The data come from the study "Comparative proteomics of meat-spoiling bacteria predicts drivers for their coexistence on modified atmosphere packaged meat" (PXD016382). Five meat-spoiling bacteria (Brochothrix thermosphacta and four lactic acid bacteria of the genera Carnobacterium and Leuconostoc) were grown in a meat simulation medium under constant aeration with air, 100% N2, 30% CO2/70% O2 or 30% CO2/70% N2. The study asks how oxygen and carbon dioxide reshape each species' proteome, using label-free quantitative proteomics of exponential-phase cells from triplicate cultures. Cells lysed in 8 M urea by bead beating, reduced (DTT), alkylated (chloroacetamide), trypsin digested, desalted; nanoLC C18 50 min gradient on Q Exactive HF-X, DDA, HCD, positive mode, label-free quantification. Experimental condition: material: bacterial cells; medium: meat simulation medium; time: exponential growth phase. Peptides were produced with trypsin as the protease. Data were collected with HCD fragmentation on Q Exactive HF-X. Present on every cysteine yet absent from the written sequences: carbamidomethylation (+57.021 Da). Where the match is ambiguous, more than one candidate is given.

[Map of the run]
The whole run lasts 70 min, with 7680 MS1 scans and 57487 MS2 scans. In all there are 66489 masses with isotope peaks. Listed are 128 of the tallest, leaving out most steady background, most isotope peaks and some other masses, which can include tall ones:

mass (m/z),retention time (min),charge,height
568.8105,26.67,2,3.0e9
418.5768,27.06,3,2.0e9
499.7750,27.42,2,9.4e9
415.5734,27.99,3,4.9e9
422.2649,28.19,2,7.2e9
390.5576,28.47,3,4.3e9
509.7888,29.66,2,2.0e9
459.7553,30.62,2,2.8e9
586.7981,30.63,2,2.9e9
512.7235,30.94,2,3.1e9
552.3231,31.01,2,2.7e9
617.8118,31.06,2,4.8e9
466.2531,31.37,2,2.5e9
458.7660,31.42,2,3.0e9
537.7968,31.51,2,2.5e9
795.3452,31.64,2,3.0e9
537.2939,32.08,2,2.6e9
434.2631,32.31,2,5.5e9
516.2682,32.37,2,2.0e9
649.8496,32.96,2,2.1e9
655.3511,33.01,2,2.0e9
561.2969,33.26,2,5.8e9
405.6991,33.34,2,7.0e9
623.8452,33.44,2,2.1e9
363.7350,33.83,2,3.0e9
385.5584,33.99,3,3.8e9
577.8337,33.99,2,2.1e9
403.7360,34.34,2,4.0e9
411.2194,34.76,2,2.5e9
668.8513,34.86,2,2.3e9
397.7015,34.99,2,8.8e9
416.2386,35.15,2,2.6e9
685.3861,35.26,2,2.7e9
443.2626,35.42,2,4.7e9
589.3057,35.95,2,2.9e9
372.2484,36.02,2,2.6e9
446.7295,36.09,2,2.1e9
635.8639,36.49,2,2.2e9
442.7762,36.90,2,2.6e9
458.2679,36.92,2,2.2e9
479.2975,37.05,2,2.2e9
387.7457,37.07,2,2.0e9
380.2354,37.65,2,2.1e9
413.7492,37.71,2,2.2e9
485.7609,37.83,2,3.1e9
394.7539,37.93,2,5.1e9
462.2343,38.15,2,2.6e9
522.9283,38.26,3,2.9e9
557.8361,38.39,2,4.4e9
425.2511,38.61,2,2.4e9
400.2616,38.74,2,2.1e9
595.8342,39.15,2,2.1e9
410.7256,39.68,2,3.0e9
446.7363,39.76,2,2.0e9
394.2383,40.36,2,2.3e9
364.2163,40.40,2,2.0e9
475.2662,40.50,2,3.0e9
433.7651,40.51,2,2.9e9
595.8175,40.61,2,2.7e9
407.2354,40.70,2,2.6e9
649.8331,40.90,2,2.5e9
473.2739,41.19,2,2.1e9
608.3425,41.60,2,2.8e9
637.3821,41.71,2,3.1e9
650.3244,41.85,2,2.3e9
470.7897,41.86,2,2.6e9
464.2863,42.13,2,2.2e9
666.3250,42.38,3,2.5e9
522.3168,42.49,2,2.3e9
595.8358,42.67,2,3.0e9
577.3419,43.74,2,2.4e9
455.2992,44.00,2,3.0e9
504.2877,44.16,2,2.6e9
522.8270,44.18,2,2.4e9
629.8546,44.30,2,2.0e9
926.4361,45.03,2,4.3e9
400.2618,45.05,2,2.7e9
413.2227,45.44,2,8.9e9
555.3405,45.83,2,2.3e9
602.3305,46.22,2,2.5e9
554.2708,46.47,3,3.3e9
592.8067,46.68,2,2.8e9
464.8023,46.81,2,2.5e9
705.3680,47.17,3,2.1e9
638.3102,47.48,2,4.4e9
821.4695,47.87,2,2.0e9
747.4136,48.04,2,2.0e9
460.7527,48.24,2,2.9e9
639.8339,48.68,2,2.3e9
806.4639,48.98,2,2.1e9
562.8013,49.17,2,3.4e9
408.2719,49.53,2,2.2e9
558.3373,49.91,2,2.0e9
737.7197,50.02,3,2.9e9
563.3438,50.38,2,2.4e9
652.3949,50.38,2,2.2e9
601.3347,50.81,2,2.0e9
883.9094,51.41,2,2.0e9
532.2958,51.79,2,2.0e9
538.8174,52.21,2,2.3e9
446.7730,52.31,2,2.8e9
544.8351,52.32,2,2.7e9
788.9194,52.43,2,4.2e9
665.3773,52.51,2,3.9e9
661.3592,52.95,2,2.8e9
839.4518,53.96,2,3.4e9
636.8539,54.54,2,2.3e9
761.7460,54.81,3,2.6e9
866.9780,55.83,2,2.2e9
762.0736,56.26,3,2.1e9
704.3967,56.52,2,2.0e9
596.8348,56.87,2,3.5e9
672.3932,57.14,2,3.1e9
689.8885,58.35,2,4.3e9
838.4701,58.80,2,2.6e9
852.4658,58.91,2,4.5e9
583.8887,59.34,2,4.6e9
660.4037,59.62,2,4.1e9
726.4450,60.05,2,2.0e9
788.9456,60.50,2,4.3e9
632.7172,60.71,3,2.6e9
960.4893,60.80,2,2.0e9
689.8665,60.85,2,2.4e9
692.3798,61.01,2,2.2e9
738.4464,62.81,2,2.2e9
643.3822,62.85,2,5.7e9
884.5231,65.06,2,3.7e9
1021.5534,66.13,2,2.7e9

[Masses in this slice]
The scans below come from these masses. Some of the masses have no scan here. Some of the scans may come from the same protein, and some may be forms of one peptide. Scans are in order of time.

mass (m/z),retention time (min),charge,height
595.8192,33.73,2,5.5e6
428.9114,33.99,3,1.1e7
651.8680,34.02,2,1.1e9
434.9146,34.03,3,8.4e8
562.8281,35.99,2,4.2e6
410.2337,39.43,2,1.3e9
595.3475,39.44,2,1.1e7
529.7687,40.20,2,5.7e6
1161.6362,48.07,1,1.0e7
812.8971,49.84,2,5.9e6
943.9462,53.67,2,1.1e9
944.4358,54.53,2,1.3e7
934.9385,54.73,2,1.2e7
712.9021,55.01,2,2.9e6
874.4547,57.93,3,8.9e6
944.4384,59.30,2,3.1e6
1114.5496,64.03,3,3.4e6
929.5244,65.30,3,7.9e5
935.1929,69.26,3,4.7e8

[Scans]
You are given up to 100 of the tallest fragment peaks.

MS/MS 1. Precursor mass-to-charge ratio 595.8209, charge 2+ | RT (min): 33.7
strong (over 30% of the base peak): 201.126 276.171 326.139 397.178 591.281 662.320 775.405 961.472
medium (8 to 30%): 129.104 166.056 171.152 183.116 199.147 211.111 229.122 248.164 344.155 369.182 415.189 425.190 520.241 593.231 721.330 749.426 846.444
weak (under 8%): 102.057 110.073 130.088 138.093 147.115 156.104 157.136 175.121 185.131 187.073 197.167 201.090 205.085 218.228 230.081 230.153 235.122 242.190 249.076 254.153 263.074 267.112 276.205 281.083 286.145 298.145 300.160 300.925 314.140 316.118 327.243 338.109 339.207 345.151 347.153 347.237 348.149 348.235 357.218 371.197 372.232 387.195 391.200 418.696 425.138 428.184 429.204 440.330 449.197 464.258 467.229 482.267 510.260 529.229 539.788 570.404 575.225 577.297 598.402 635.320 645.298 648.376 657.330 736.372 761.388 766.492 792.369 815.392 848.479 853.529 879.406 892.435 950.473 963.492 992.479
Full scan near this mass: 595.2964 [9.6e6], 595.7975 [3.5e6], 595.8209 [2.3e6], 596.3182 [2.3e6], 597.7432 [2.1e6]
Likeliest peptide: KVVISAPASGDM[+15.9949] (confidence 0.75)
From: Glyceraldehyde-3-phosphate dehydrogenase (gap, A0A1D2K175), if the peptide is right
Explained peaks:
ion	m/z
y1	166.056
y2	281.083
y3	338.109
y4	425.138
y6	593.231
b3	327.243
b4	440.330
b6	598.402
b7^2	348.235
b8	766.492
b9	853.529
y1-CH4SO	102.057
y2-H2O	263.074
y6-CH4SO	529.229
y6-H2O	575.225
a6	570.404

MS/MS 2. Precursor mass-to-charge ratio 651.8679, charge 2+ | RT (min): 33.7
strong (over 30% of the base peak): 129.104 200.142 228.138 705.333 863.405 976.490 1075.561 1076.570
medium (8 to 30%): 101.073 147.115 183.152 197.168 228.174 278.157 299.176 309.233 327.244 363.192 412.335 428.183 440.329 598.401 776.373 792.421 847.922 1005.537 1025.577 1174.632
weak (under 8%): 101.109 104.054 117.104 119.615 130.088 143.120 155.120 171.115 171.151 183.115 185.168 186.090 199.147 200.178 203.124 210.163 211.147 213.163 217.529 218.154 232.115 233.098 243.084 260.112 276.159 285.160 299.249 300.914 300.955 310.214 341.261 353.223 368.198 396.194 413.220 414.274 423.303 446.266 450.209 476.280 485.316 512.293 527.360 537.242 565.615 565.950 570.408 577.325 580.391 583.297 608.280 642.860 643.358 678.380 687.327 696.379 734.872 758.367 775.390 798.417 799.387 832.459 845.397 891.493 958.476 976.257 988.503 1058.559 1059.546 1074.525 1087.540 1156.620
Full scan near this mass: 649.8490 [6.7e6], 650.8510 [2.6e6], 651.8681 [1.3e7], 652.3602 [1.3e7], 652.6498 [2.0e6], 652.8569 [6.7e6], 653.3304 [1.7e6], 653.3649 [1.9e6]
Likeliest peptide: KVVISAPASGDMK (confidence 0.99)
From: Glyceraldehyde-3-phosphate dehydrogenase (gap, A0A1D2K175)
Explained peaks:
ion	m/z
y1	147.115
y2	278.157
y4	450.209
y5	537.242
y6	608.280
y7	705.333
y8	776.373
y9	863.405
y10	976.490
y11	1075.561
y12	1174.632
b2	228.174
b3	327.244
b4	440.329
b5	527.360
b6	598.401
b11	1025.577
b12	1156.620
y1-H2O	129.104
y1-NH3	130.088
y7-H2O	687.327
y8-H2O	758.367
y9-H2O	845.397
y10-H2O	958.476
b2-H2O	210.163
b2-NH3	211.147
b3-H2O	309.233
b3-NH3	310.214
b4-NH3	423.303
b6-H2O	580.391
a1	101.109
a2	200.178
a3	299.249
a4	412.335
a6	570.408
precursor-H2O^2	642.860
precursor-NH3^2	643.358
internal PASGD	428.183
M immonium	104.054

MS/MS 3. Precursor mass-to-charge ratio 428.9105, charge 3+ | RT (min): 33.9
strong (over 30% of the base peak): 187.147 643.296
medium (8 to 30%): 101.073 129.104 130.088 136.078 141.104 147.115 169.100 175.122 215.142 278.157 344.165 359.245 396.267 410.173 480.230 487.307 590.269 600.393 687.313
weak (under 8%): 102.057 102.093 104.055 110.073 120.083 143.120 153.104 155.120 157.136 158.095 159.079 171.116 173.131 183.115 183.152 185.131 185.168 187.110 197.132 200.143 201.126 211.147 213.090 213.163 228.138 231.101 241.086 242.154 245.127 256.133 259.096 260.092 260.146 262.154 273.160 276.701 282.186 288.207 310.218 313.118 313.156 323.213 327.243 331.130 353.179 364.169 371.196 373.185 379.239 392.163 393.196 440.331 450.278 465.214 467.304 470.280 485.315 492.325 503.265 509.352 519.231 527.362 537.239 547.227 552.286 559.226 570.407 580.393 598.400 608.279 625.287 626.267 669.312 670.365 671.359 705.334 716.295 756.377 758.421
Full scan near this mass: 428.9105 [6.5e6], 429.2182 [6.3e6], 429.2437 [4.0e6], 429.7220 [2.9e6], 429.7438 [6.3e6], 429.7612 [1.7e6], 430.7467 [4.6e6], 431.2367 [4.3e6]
Likeliest peptide: no confident match

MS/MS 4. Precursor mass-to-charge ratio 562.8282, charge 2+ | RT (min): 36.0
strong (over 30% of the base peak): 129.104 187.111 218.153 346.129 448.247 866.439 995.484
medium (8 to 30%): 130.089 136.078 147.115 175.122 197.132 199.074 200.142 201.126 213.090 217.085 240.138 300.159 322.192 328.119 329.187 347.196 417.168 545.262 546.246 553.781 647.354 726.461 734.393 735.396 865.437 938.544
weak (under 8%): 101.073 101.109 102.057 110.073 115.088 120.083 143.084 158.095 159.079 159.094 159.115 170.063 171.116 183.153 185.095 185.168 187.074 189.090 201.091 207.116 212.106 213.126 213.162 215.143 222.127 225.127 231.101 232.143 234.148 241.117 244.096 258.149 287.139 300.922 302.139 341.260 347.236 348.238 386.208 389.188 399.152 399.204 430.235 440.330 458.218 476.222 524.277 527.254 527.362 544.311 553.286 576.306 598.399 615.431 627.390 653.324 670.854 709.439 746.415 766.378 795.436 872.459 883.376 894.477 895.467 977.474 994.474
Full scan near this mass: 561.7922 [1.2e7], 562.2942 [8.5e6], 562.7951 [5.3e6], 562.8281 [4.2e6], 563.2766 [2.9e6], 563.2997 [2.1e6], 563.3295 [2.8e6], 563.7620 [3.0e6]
Likeliest peptide: KLVVSAQPDPA (confidence 0.99)
From: Glyceraldehyde-3-phosphate dehydrogenase (gap, A0A1D2K175)
Explained peaks:
ion	m/z
y2	187.111
y3	302.139
y5	527.254
b3	341.260
b4	440.330
b5	527.362
b6	598.399
b7	726.461
b9	938.544
y8-H2O	766.378
y9-NH3	866.439
b7-NH3	709.439
a1	101.109
internal VSA-H2O	240.138
internal VSA	258.149
internal SAQ	287.139
internal VSAQ	386.208
Q immonium	101.073

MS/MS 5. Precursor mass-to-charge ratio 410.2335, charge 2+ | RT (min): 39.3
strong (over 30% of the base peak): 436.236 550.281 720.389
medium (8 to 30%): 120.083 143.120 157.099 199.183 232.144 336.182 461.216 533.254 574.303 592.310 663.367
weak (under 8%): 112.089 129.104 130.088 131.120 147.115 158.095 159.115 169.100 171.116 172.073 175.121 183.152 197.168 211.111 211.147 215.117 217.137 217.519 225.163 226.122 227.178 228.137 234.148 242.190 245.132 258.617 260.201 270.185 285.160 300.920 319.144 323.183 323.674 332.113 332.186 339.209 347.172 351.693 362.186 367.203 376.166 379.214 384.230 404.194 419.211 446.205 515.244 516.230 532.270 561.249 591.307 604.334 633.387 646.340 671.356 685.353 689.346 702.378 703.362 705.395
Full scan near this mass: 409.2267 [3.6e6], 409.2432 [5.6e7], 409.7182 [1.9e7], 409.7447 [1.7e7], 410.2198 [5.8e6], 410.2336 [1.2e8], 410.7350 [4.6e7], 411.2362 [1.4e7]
Likeliest peptide: VGINGFGR (confidence 0.99)
From: Glyceraldehyde-3-phosphate dehydrogenase (gap, A0A1D2K175)
Explained peaks:
ion	m/z
y1	175.121
y2	232.144
y3	379.214
y4	436.236
y5	550.281
y6	663.367
y6^2	332.186
y7	720.389
b2	157.099
b3	270.185
b4	384.230
y1-NH3	158.095
y2-NH3	215.117
y3-NH3	362.186
y4-NH3	419.211
y5-NH3	533.254
y6-NH3	646.340
y6-NH3^2	323.674
y7-NH3	703.362
b4-NH3	367.203
a2	129.104
a3	242.190
internal GI-CO	143.120
internal GI	171.116
internal NG	172.073
internal IN	228.137
internal GIN	285.160
internal NGF	319.144
internal NGFG	376.166
R-NH3 immonium	112.089
F immonium	120.083

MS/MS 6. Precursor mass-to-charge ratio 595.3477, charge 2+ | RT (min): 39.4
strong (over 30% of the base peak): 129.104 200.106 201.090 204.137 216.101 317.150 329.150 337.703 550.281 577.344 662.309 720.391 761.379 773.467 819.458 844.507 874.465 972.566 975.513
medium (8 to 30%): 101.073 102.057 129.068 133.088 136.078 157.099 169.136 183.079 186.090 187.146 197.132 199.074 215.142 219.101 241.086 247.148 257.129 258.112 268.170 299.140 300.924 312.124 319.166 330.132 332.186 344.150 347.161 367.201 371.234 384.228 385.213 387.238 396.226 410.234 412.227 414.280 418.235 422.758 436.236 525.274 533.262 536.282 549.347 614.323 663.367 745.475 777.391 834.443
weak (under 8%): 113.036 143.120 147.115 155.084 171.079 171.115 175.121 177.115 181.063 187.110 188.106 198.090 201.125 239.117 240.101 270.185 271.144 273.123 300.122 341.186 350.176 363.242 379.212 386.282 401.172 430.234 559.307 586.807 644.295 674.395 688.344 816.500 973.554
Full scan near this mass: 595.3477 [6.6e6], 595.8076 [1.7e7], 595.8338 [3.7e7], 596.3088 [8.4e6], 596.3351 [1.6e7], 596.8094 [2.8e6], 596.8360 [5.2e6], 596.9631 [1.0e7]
Relative to scan 5, the neutral mass is about 370.23 Da heavier. Shared peaks include that scan's y1, y3, y4, y5, y6, y6^2 and y7.
Likeliest peptide: TVK[+42.0106]VGINGFGR (confidence 0.75); or [+42.0106]-TVKVGINGFGR (confidence 0.10)
These differ only in where the modification sits.
From: Glyceraldehyde-3-phosphate dehydrogenase (gap, A0A1D2K175)
Explained peaks (best match):
ion	m/z
y1	175.121
y3	379.212
y4	436.236
y5	550.281
y6	663.367
y6^2	332.186
y7	720.391
y8	819.458
y8^2	410.234
b2	201.125
b3	371.234
y5-NH3	533.262
K(ac) immonium	143.120
Probable second peptide in the scan: KVSVYPVAQEA (2+, m/z 595.83): y2 219.101, y3 347.161, b5 577.344, y6 614.323, b6 674.395, b7 773.467, y7 777.391, b8 844.507, b9 972.566

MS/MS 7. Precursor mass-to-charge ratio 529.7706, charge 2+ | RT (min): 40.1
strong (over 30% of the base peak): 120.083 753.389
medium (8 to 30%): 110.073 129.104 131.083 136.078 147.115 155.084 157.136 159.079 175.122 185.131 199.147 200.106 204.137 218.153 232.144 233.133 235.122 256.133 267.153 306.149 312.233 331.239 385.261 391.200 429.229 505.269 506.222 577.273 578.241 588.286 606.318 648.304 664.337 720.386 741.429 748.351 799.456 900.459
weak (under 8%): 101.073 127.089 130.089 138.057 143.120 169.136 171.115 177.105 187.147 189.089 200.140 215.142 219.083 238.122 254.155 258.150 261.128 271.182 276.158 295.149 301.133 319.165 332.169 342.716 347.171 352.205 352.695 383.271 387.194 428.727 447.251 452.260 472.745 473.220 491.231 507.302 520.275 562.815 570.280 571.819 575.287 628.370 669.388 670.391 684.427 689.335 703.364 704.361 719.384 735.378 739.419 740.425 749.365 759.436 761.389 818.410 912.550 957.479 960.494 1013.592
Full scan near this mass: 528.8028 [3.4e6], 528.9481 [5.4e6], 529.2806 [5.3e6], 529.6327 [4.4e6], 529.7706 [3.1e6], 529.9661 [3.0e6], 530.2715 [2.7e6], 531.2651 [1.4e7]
Likeliest peptide: TGFFTTQEK (confidence 0.99)
From: Glyceraldehyde-3-phosphate dehydrogenase (gap, A0A1D2K175)
Explained peaks:
ion	m/z
y1	147.115
y2	276.158
y4	505.269
y5	606.318
y6	753.389
y7	900.459
y8	957.479
b2	159.079
b3	306.149
y1-H2O	129.104
y1-NH3	130.089
y2-H2O	258.150
y3-NH3	387.194
y5-NH3^2	295.149
y6-H2O	735.378
a2	131.083
Q immonium	101.073
F immonium	120.083

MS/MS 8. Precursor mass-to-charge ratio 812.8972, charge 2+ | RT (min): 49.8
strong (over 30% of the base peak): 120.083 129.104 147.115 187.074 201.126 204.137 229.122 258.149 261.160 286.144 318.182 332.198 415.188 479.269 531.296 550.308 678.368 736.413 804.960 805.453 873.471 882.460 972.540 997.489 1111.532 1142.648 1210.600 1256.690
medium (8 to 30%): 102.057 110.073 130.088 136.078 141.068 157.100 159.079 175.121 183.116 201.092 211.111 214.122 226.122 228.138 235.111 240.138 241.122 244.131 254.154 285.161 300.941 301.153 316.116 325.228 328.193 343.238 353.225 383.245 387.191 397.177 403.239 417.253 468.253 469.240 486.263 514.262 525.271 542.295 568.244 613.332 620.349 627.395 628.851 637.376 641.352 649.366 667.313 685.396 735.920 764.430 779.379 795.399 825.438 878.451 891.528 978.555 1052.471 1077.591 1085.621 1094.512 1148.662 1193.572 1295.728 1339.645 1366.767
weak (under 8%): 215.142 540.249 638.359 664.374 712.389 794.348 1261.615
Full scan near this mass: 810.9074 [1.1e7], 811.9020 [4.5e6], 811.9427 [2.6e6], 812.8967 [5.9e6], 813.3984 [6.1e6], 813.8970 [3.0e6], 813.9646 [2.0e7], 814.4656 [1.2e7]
Likeliest peptide: GEVEVNDGFFNVNGK (confidence 0.99)
From: Glyceraldehyde-3-phosphate dehydrogenase (gap, A0A1D2K175)
Explained peaks:
ion	m/z
y1	147.115
y2	204.137
y3	318.182
y4	417.253
y5	531.296
y6	678.368
y7	825.438
y8	882.460
y9	997.489
y10	1111.532
y11	1210.600
y12	1339.645
b2	187.074
b3	286.144
b4	415.188
b5	514.262
y1-H2O	129.104
y1-NH3	130.088
y3-NH3	301.153
y11-NH3	1193.572
b4-H2O	397.177
a2	159.079
a3	258.149
a4	387.191
a5	486.263
internal VEV	328.193
E immonium	102.057
F immonium	120.083

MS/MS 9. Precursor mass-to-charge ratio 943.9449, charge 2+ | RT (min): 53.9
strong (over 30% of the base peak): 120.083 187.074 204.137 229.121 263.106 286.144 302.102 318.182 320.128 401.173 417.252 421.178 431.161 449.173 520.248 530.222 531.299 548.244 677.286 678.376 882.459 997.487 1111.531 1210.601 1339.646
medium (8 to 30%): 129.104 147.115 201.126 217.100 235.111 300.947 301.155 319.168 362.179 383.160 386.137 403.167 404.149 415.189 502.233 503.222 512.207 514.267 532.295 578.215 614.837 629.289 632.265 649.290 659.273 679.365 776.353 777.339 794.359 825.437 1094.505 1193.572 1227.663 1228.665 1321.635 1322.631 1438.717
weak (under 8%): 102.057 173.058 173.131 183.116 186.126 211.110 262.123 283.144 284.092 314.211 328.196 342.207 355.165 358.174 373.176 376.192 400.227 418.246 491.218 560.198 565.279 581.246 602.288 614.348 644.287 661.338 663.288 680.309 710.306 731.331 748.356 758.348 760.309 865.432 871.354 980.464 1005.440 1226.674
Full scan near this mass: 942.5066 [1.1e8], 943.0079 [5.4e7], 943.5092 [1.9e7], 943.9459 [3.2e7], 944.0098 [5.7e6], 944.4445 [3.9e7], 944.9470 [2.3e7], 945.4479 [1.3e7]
Compared with scan 8, the neutral mass is about 262.10 Da heavier. Recurring here: scan 8's y4, y5, y7, y8, y9, y10, y11 and y12. Moved by the same mass: scan 8's b2 to 449.173 (b4 here), b3 to 548.244 (b5 here), b4 to 677.286 (b6 here), b5 to 776.353 (b7 here).
Likeliest peptide: FDGEVEVNDGFFNVNGK (confidence 0.99)
From: Glyceraldehyde-3-phosphate dehydrogenase (gap, A0A1D2K175)
Explained peaks:
ion	m/z
y1	147.115
y2	204.137
y3	318.182
y4	417.252
y5	531.299
y7	825.437
y8	882.459
y9	997.487
y10	1111.531
y11	1210.601
y12	1339.646
y13	1438.717
b2	263.106
b3	320.128
b4	449.173
b5	548.244
b6	677.286
b7	776.353
y1-H2O	129.104
y2-H2O	186.126
y3-NH3	301.155
y4-NH3	400.227
y5-NH3	514.267
y6-NH3	661.338
y8-NH3	865.432
y9-NH3	980.464
y10-NH3	1094.505
y11-NH3	1193.572
y12-H2O	1321.635
y12-NH3	1322.631
b4-H2O	431.161
b6-H2O	659.273
b7-H2O	758.348
a2	235.111
a4	421.178
a5	520.248
a6	649.290
internal DG	173.058
internal GE	187.074
internal EV-CO	201.126
internal EV-H2O	211.110
internal EV	229.121
internal FN	262.123
internal DGE-H2O	284.092
internal GEV	286.144
internal DGE	302.102
internal DGEV	401.173
internal GEVE	415.189
E immonium	102.057
F immonium	120.083

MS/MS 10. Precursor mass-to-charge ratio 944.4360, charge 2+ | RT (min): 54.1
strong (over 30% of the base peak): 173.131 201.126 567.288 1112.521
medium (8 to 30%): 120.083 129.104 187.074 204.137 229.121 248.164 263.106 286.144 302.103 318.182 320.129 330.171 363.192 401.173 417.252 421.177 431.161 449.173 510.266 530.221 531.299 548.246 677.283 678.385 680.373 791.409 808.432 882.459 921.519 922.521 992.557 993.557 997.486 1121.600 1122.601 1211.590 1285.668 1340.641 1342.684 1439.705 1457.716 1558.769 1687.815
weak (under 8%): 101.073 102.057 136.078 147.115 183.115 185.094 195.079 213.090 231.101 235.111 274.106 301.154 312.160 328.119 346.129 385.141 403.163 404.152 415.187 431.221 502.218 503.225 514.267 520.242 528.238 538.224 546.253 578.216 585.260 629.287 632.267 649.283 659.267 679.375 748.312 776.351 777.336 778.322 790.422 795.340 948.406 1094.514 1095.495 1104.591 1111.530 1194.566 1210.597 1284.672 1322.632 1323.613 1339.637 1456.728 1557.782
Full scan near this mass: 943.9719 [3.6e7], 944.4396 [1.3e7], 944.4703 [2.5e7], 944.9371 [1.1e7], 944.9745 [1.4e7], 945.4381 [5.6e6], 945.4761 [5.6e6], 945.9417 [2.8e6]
Relative to scan 9, this peptide measures about 0.98 Da heavier. The peaks in common include that scan's b7, y1, y2, y3, y4, y5, y8 and y9. Shifted by that mass: scan 9's y10 to 1112.521, y11 to 1211.590, y12 to 1340.641, y13 to 1439.705.
Likeliest peptide: FDGEVEVN[+0.9840]DGFFNVNGK (confidence 0.98)
From: Glyceraldehyde-3-phosphate dehydrogenase (gap, A0A1D2K175)
Explained peaks:
ion	m/z
y1	147.115
y2	204.137
y3	318.182
y4	417.252
y5	531.299
y8	882.459
y9	997.486
y10	1112.521
y11	1211.590
y12	1340.641
y13	1439.705
b2	263.106
b3	320.129
b4	449.173
b5	548.246
b6	677.283
b7	776.351
y1-H2O	129.104
y3-NH3	301.154
y5-NH3	514.267
y10-H2O	1094.514
y10-NH3	1095.495
y11-NH3	1194.566
y12-H2O	1322.632
y12-NH3	1323.613
b4-H2O	431.161
a2	235.111
a4	421.177
internal GEV	286.144
internal DGE	302.103
internal DGEV	401.173
internal GEVE	415.187
E immonium	102.057
F immonium	120.083

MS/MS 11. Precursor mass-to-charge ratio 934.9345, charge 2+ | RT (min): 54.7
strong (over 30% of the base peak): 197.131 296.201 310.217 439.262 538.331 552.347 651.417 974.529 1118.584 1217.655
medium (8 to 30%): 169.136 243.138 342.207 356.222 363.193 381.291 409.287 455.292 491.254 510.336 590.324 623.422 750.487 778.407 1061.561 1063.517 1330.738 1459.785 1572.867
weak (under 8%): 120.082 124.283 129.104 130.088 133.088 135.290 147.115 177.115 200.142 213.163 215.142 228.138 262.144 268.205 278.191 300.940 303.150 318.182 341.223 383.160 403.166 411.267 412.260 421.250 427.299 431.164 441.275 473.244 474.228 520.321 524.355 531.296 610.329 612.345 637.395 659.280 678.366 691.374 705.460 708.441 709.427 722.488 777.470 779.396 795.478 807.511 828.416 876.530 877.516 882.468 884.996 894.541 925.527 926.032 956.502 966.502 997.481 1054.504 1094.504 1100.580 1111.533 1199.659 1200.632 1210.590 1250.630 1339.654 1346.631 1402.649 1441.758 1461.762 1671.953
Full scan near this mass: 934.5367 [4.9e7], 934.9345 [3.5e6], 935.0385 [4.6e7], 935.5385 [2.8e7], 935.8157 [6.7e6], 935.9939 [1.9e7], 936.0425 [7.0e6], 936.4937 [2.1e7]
Likeliest peptide: FD[-18.0106]GEVEVNDGFFNVNGK (confidence 0.25); or FDGE[-18.0106]VEVNDGFFNVNGK (confidence 0.15)
These differ only in where the modification sits.
From: Glyceraldehyde-3-phosphate dehydrogenase (gap, A0A1D2K175), if the peptide is right
Explained peaks (best match):
ion	m/z
y1	147.115
y3	318.182
y5	531.296
y6	678.366
y8	882.468
y9	997.481
y10	1111.533
y11	1210.590
y12	1339.654
b4	431.164
b6	659.280
y1-H2O	129.104
y1-NH3	130.088
y10-NH3	1094.504
a4	403.166
F immonium	120.082

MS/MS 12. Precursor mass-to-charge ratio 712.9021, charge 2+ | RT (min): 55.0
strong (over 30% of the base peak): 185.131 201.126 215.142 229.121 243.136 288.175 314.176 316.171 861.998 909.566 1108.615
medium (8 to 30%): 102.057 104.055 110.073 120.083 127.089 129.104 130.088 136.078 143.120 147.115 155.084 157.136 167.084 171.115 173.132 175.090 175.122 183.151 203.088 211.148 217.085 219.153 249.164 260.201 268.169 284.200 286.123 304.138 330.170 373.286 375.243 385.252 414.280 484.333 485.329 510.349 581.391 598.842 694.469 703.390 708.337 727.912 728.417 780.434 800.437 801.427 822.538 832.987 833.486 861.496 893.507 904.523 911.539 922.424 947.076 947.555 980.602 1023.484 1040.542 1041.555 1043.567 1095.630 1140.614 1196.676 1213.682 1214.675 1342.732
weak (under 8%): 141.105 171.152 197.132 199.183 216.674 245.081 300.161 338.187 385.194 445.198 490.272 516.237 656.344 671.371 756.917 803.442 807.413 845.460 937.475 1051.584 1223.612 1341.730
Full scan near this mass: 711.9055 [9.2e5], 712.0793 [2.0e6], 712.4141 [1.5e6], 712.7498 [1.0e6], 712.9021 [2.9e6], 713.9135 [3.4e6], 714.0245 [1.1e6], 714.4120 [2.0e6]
Likeliest peptide: DLTDASQLAHLLK (confidence 0.99)
From: Glyceraldehyde-3-phosphate dehydrogenase (gap, A0A1D2K175)
Explained peaks:
ion	m/z
y1	147.115
y2	260.201
y3	373.286
y4	510.349
y5	581.391
y6	694.469
y7	822.538
y8	909.566
y9	980.602
y10	1095.630
y11	1196.676
y11^2	598.842
b2	229.121
b3	330.170
b4	445.198
b5	516.237
y1-H2O	129.104
y1-NH3	130.088
a2	201.126
H immonium	110.073

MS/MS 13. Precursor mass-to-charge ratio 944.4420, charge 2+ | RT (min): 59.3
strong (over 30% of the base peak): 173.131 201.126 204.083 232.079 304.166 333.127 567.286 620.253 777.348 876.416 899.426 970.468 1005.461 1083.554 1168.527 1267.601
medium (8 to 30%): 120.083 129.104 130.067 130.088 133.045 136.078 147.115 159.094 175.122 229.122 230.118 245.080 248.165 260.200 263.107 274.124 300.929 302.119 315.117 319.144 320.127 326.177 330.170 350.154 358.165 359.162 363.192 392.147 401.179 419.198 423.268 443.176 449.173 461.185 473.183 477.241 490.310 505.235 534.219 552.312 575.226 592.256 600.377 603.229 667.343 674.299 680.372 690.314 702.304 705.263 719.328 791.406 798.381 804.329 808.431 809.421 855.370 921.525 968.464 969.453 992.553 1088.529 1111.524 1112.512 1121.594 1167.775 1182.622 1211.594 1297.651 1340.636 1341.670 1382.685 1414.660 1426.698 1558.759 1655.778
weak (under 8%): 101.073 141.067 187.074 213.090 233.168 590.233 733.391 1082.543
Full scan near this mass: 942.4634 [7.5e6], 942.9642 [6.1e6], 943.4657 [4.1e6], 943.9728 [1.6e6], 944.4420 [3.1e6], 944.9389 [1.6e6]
Likeliest peptide: FDGEVEVNDGFFNVN[+0.9840]GK (confidence 0.30); or FDGEVEVN[+0.9840]DGFFNVNGK (confidence 0.10); or FDGEVEVNDGFFN[+0.9840]VNGK (confidence 0.10)
These differ only in where the modification sits.
From: Glyceraldehyde-3-phosphate dehydrogenase (gap, A0A1D2K175), if the peptide is right
Explained peaks (best match):
ion	m/z
y1	147.115
y10	1112.512
y11	1211.594
y12	1340.636
b2	263.107
b3	320.127
b4	449.173
y1-H2O	129.104
y1-NH3	130.088
b3-H2O	302.119
F immonium	120.083

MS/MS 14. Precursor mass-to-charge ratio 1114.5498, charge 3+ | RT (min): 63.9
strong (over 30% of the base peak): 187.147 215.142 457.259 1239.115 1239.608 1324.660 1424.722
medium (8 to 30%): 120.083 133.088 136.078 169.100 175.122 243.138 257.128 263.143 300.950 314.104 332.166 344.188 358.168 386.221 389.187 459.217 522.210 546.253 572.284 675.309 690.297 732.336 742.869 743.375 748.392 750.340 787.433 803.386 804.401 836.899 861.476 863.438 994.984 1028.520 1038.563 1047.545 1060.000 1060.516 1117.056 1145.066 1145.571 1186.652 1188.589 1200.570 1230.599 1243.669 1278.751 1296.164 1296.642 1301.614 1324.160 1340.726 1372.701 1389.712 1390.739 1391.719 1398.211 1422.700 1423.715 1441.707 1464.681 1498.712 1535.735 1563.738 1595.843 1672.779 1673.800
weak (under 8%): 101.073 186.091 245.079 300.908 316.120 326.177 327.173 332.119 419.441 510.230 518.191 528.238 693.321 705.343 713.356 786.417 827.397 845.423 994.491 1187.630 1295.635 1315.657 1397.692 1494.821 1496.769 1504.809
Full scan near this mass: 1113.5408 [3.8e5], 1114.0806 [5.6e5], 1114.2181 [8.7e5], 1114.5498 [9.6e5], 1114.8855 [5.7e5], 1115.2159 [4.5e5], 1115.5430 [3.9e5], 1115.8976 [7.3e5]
Likeliest peptide: TLDDSFGITSGLM[+15.9949]TTIHAYTGDQNTLDAPNR (confidence 0.90)
From: a variant or close relative of Glyceraldehyde-3-phosphate dehydrogenase (gap, A0A1D2K175)
Explained peaks:
ion	m/z
y1	175.122
y3	386.221
y4	457.259
y5	572.284
y7	786.417
y9	1028.520
y11	1200.570
y12	1301.614
y13	1464.681
y14	1535.735
y15	1672.779
y15^2	836.899
y18^2	994.491
b2	215.142
a2	187.147
Q immonium	101.073
F immonium	120.083
Y immonium	136.078
y18^2 iso1	994.984

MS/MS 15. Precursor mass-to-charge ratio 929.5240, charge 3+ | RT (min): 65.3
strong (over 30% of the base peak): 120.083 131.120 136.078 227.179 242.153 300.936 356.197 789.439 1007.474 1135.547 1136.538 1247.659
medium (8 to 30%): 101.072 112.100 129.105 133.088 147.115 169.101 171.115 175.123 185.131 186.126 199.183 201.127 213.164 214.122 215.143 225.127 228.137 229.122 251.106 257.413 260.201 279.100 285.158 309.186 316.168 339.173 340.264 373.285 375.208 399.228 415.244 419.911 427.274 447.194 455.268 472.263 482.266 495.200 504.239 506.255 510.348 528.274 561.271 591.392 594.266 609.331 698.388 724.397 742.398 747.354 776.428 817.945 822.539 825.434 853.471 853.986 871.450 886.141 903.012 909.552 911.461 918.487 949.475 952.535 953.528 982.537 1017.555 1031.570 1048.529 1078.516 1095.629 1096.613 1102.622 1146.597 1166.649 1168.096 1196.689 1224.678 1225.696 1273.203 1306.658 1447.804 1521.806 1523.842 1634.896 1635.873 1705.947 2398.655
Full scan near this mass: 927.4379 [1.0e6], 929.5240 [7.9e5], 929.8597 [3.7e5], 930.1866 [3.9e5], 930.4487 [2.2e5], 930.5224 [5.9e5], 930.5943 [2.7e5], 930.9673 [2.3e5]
Likeliest peptide: IQNVEGLEVVAIN[-17.0265]DLTDASQLAHLLK (confidence 0.40)
From: Glyceraldehyde-3-phosphate dehydrogenase (gap, A0A1D2K175), if the peptide is right
Explained peaks:
ion	m/z
y1	147.115
y2	260.201
y3	373.285
y4	510.348
y7	822.539
y8	909.552
y10	1095.629
y11	1196.689
y14	1521.806
y15	1634.896
y15^2	817.945
y16	1705.947
y16^2	853.471
y17^2	903.012
y18^2	952.535
y22^2	1166.649
y24^2	1273.203
b2	242.153
b3	356.197
b4	455.268
b9	982.537
y1-H2O	129.105
b2-NH3	225.127
b3-NH3	339.173
a4	427.274
internal VEGL	399.228
Q immonium	101.072

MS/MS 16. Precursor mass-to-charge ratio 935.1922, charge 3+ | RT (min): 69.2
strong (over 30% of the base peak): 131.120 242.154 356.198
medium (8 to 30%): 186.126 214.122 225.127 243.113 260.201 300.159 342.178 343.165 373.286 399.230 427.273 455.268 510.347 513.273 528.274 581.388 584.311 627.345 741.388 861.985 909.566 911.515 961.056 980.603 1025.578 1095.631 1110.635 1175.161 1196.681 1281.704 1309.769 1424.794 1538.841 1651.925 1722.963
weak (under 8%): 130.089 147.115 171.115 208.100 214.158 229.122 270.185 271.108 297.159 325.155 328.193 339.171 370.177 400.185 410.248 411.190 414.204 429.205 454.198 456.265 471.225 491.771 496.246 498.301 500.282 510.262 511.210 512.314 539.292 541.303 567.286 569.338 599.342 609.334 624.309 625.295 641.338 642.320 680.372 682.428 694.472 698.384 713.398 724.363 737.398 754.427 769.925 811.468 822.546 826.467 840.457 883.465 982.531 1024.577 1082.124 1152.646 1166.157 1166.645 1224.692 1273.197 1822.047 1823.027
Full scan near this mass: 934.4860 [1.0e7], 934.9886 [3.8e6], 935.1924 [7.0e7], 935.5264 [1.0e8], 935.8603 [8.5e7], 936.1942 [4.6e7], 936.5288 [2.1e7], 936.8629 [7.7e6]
Against scan 12, the neutral mass is about 1378.77 Da heavier. Recurring here: that scan's y3, y4, y5, y6, y8, y9, y10 and y11.
Likeliest peptide: IQNVEGLEVVAINDLTDASQLAHLLK (confidence 0.99)
From: Glyceraldehyde-3-phosphate dehydrogenase (gap, A0A1D2K175)
Explained peaks:
ion	m/z
y1	147.115
y2	260.201
y3	373.286
y4	510.347
y5	581.388
y6	694.472
y8	909.566
y9	980.603
y10	1095.631
y11	1196.681
y12	1309.769
y13	1424.794
y14	1538.841
y14^2	769.925
y15	1651.925
y15^2	826.467
y16	1722.963
y16^2	861.985
y17	1822.047
y17^2	911.515
y18^2	961.056
y19^2	1025.578
y20^2	1082.124
y21^2	1110.635
y22^2	1175.161
y23^2	1224.692
y24^2	1281.704
b2	242.154
b3	356.198
b4	455.268
b5	584.311
b6	641.338
b7	754.427
b8	883.465
b9	982.531
b11	1152.646
y1-NH3	130.089
y22-H2O^2	1166.157
y22-NH3^2	1166.645
y24-NH3^2	1273.197
b2-NH3	225.127
b3-NH3	339.171
b5-NH3	567.286
b6-NH3	624.309
b7-NH3	737.398
a2	214.158
a4	427.273
internal GL	171.115
internal NV-CO	186.126
internal NV	214.122
internal VE	229.122
internal QN	243.113
internal VVA	270.185
internal EGL	300.159
internal NVE-H2O	325.155
internal EVV	328.193
internal NVE	343.165
internal VEGL	399.230
internal AIND	414.204
internal EGLE	429.205
internal QNVE	471.225

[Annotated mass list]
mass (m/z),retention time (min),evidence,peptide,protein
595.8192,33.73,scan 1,KVVISAPASGDM[+15.9949] (uncertain),"gap, if the peptide is right"
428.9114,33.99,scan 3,unknown,-
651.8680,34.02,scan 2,KVVISAPASGDMK,gap
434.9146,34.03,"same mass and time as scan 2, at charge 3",KVVISAPASGDMK,gap
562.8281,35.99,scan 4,KLVVSAQPDPA,gap
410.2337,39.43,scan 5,VGINGFGR,gap
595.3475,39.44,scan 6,TVK[+42.0106]VGINGFGR (site uncertain),gap
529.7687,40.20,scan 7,TGFFTTQEK,gap
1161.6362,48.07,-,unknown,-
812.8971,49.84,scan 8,GEVEVNDGFFNVNGK,gap
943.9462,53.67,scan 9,FDGEVEVNDGFFNVNGK,gap
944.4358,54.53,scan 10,FDGEVEVN[+0.9840]DGFFNVNGK,gap
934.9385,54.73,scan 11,FD[-18.0106]GEVEVNDGFFNVNGK (only a guess),"gap, if the peptide is right"
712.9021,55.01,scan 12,DLTDASQLAHLLK,gap
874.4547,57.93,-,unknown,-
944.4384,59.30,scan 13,FDGEVEVNDGFFNVN[+0.9840]GK (only a guess),"gap, if the peptide is right"
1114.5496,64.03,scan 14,TLDDSFGITSGLM[+15.9949]TTIHAYTGDQNTLDAPNR,a variant or close relative of gap
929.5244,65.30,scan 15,IQNVEGLEVVAIN[-17.0265]DLTDASQLAHLLK (only a guess),"gap, if the peptide is right"
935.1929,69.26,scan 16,IQNVEGLEVVAINDLTDASQLAHLLK,gap

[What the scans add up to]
- Scans 2, 4, 5, 6, 7, 8, 9, 10, 12, 14 and 16: 10 peptides of Glyceraldehyde-3-phosphate dehydrogenase (gap, A0A1D2K175) or of its close relatives. Scans 1, 11, 13 and 15 may belong here too.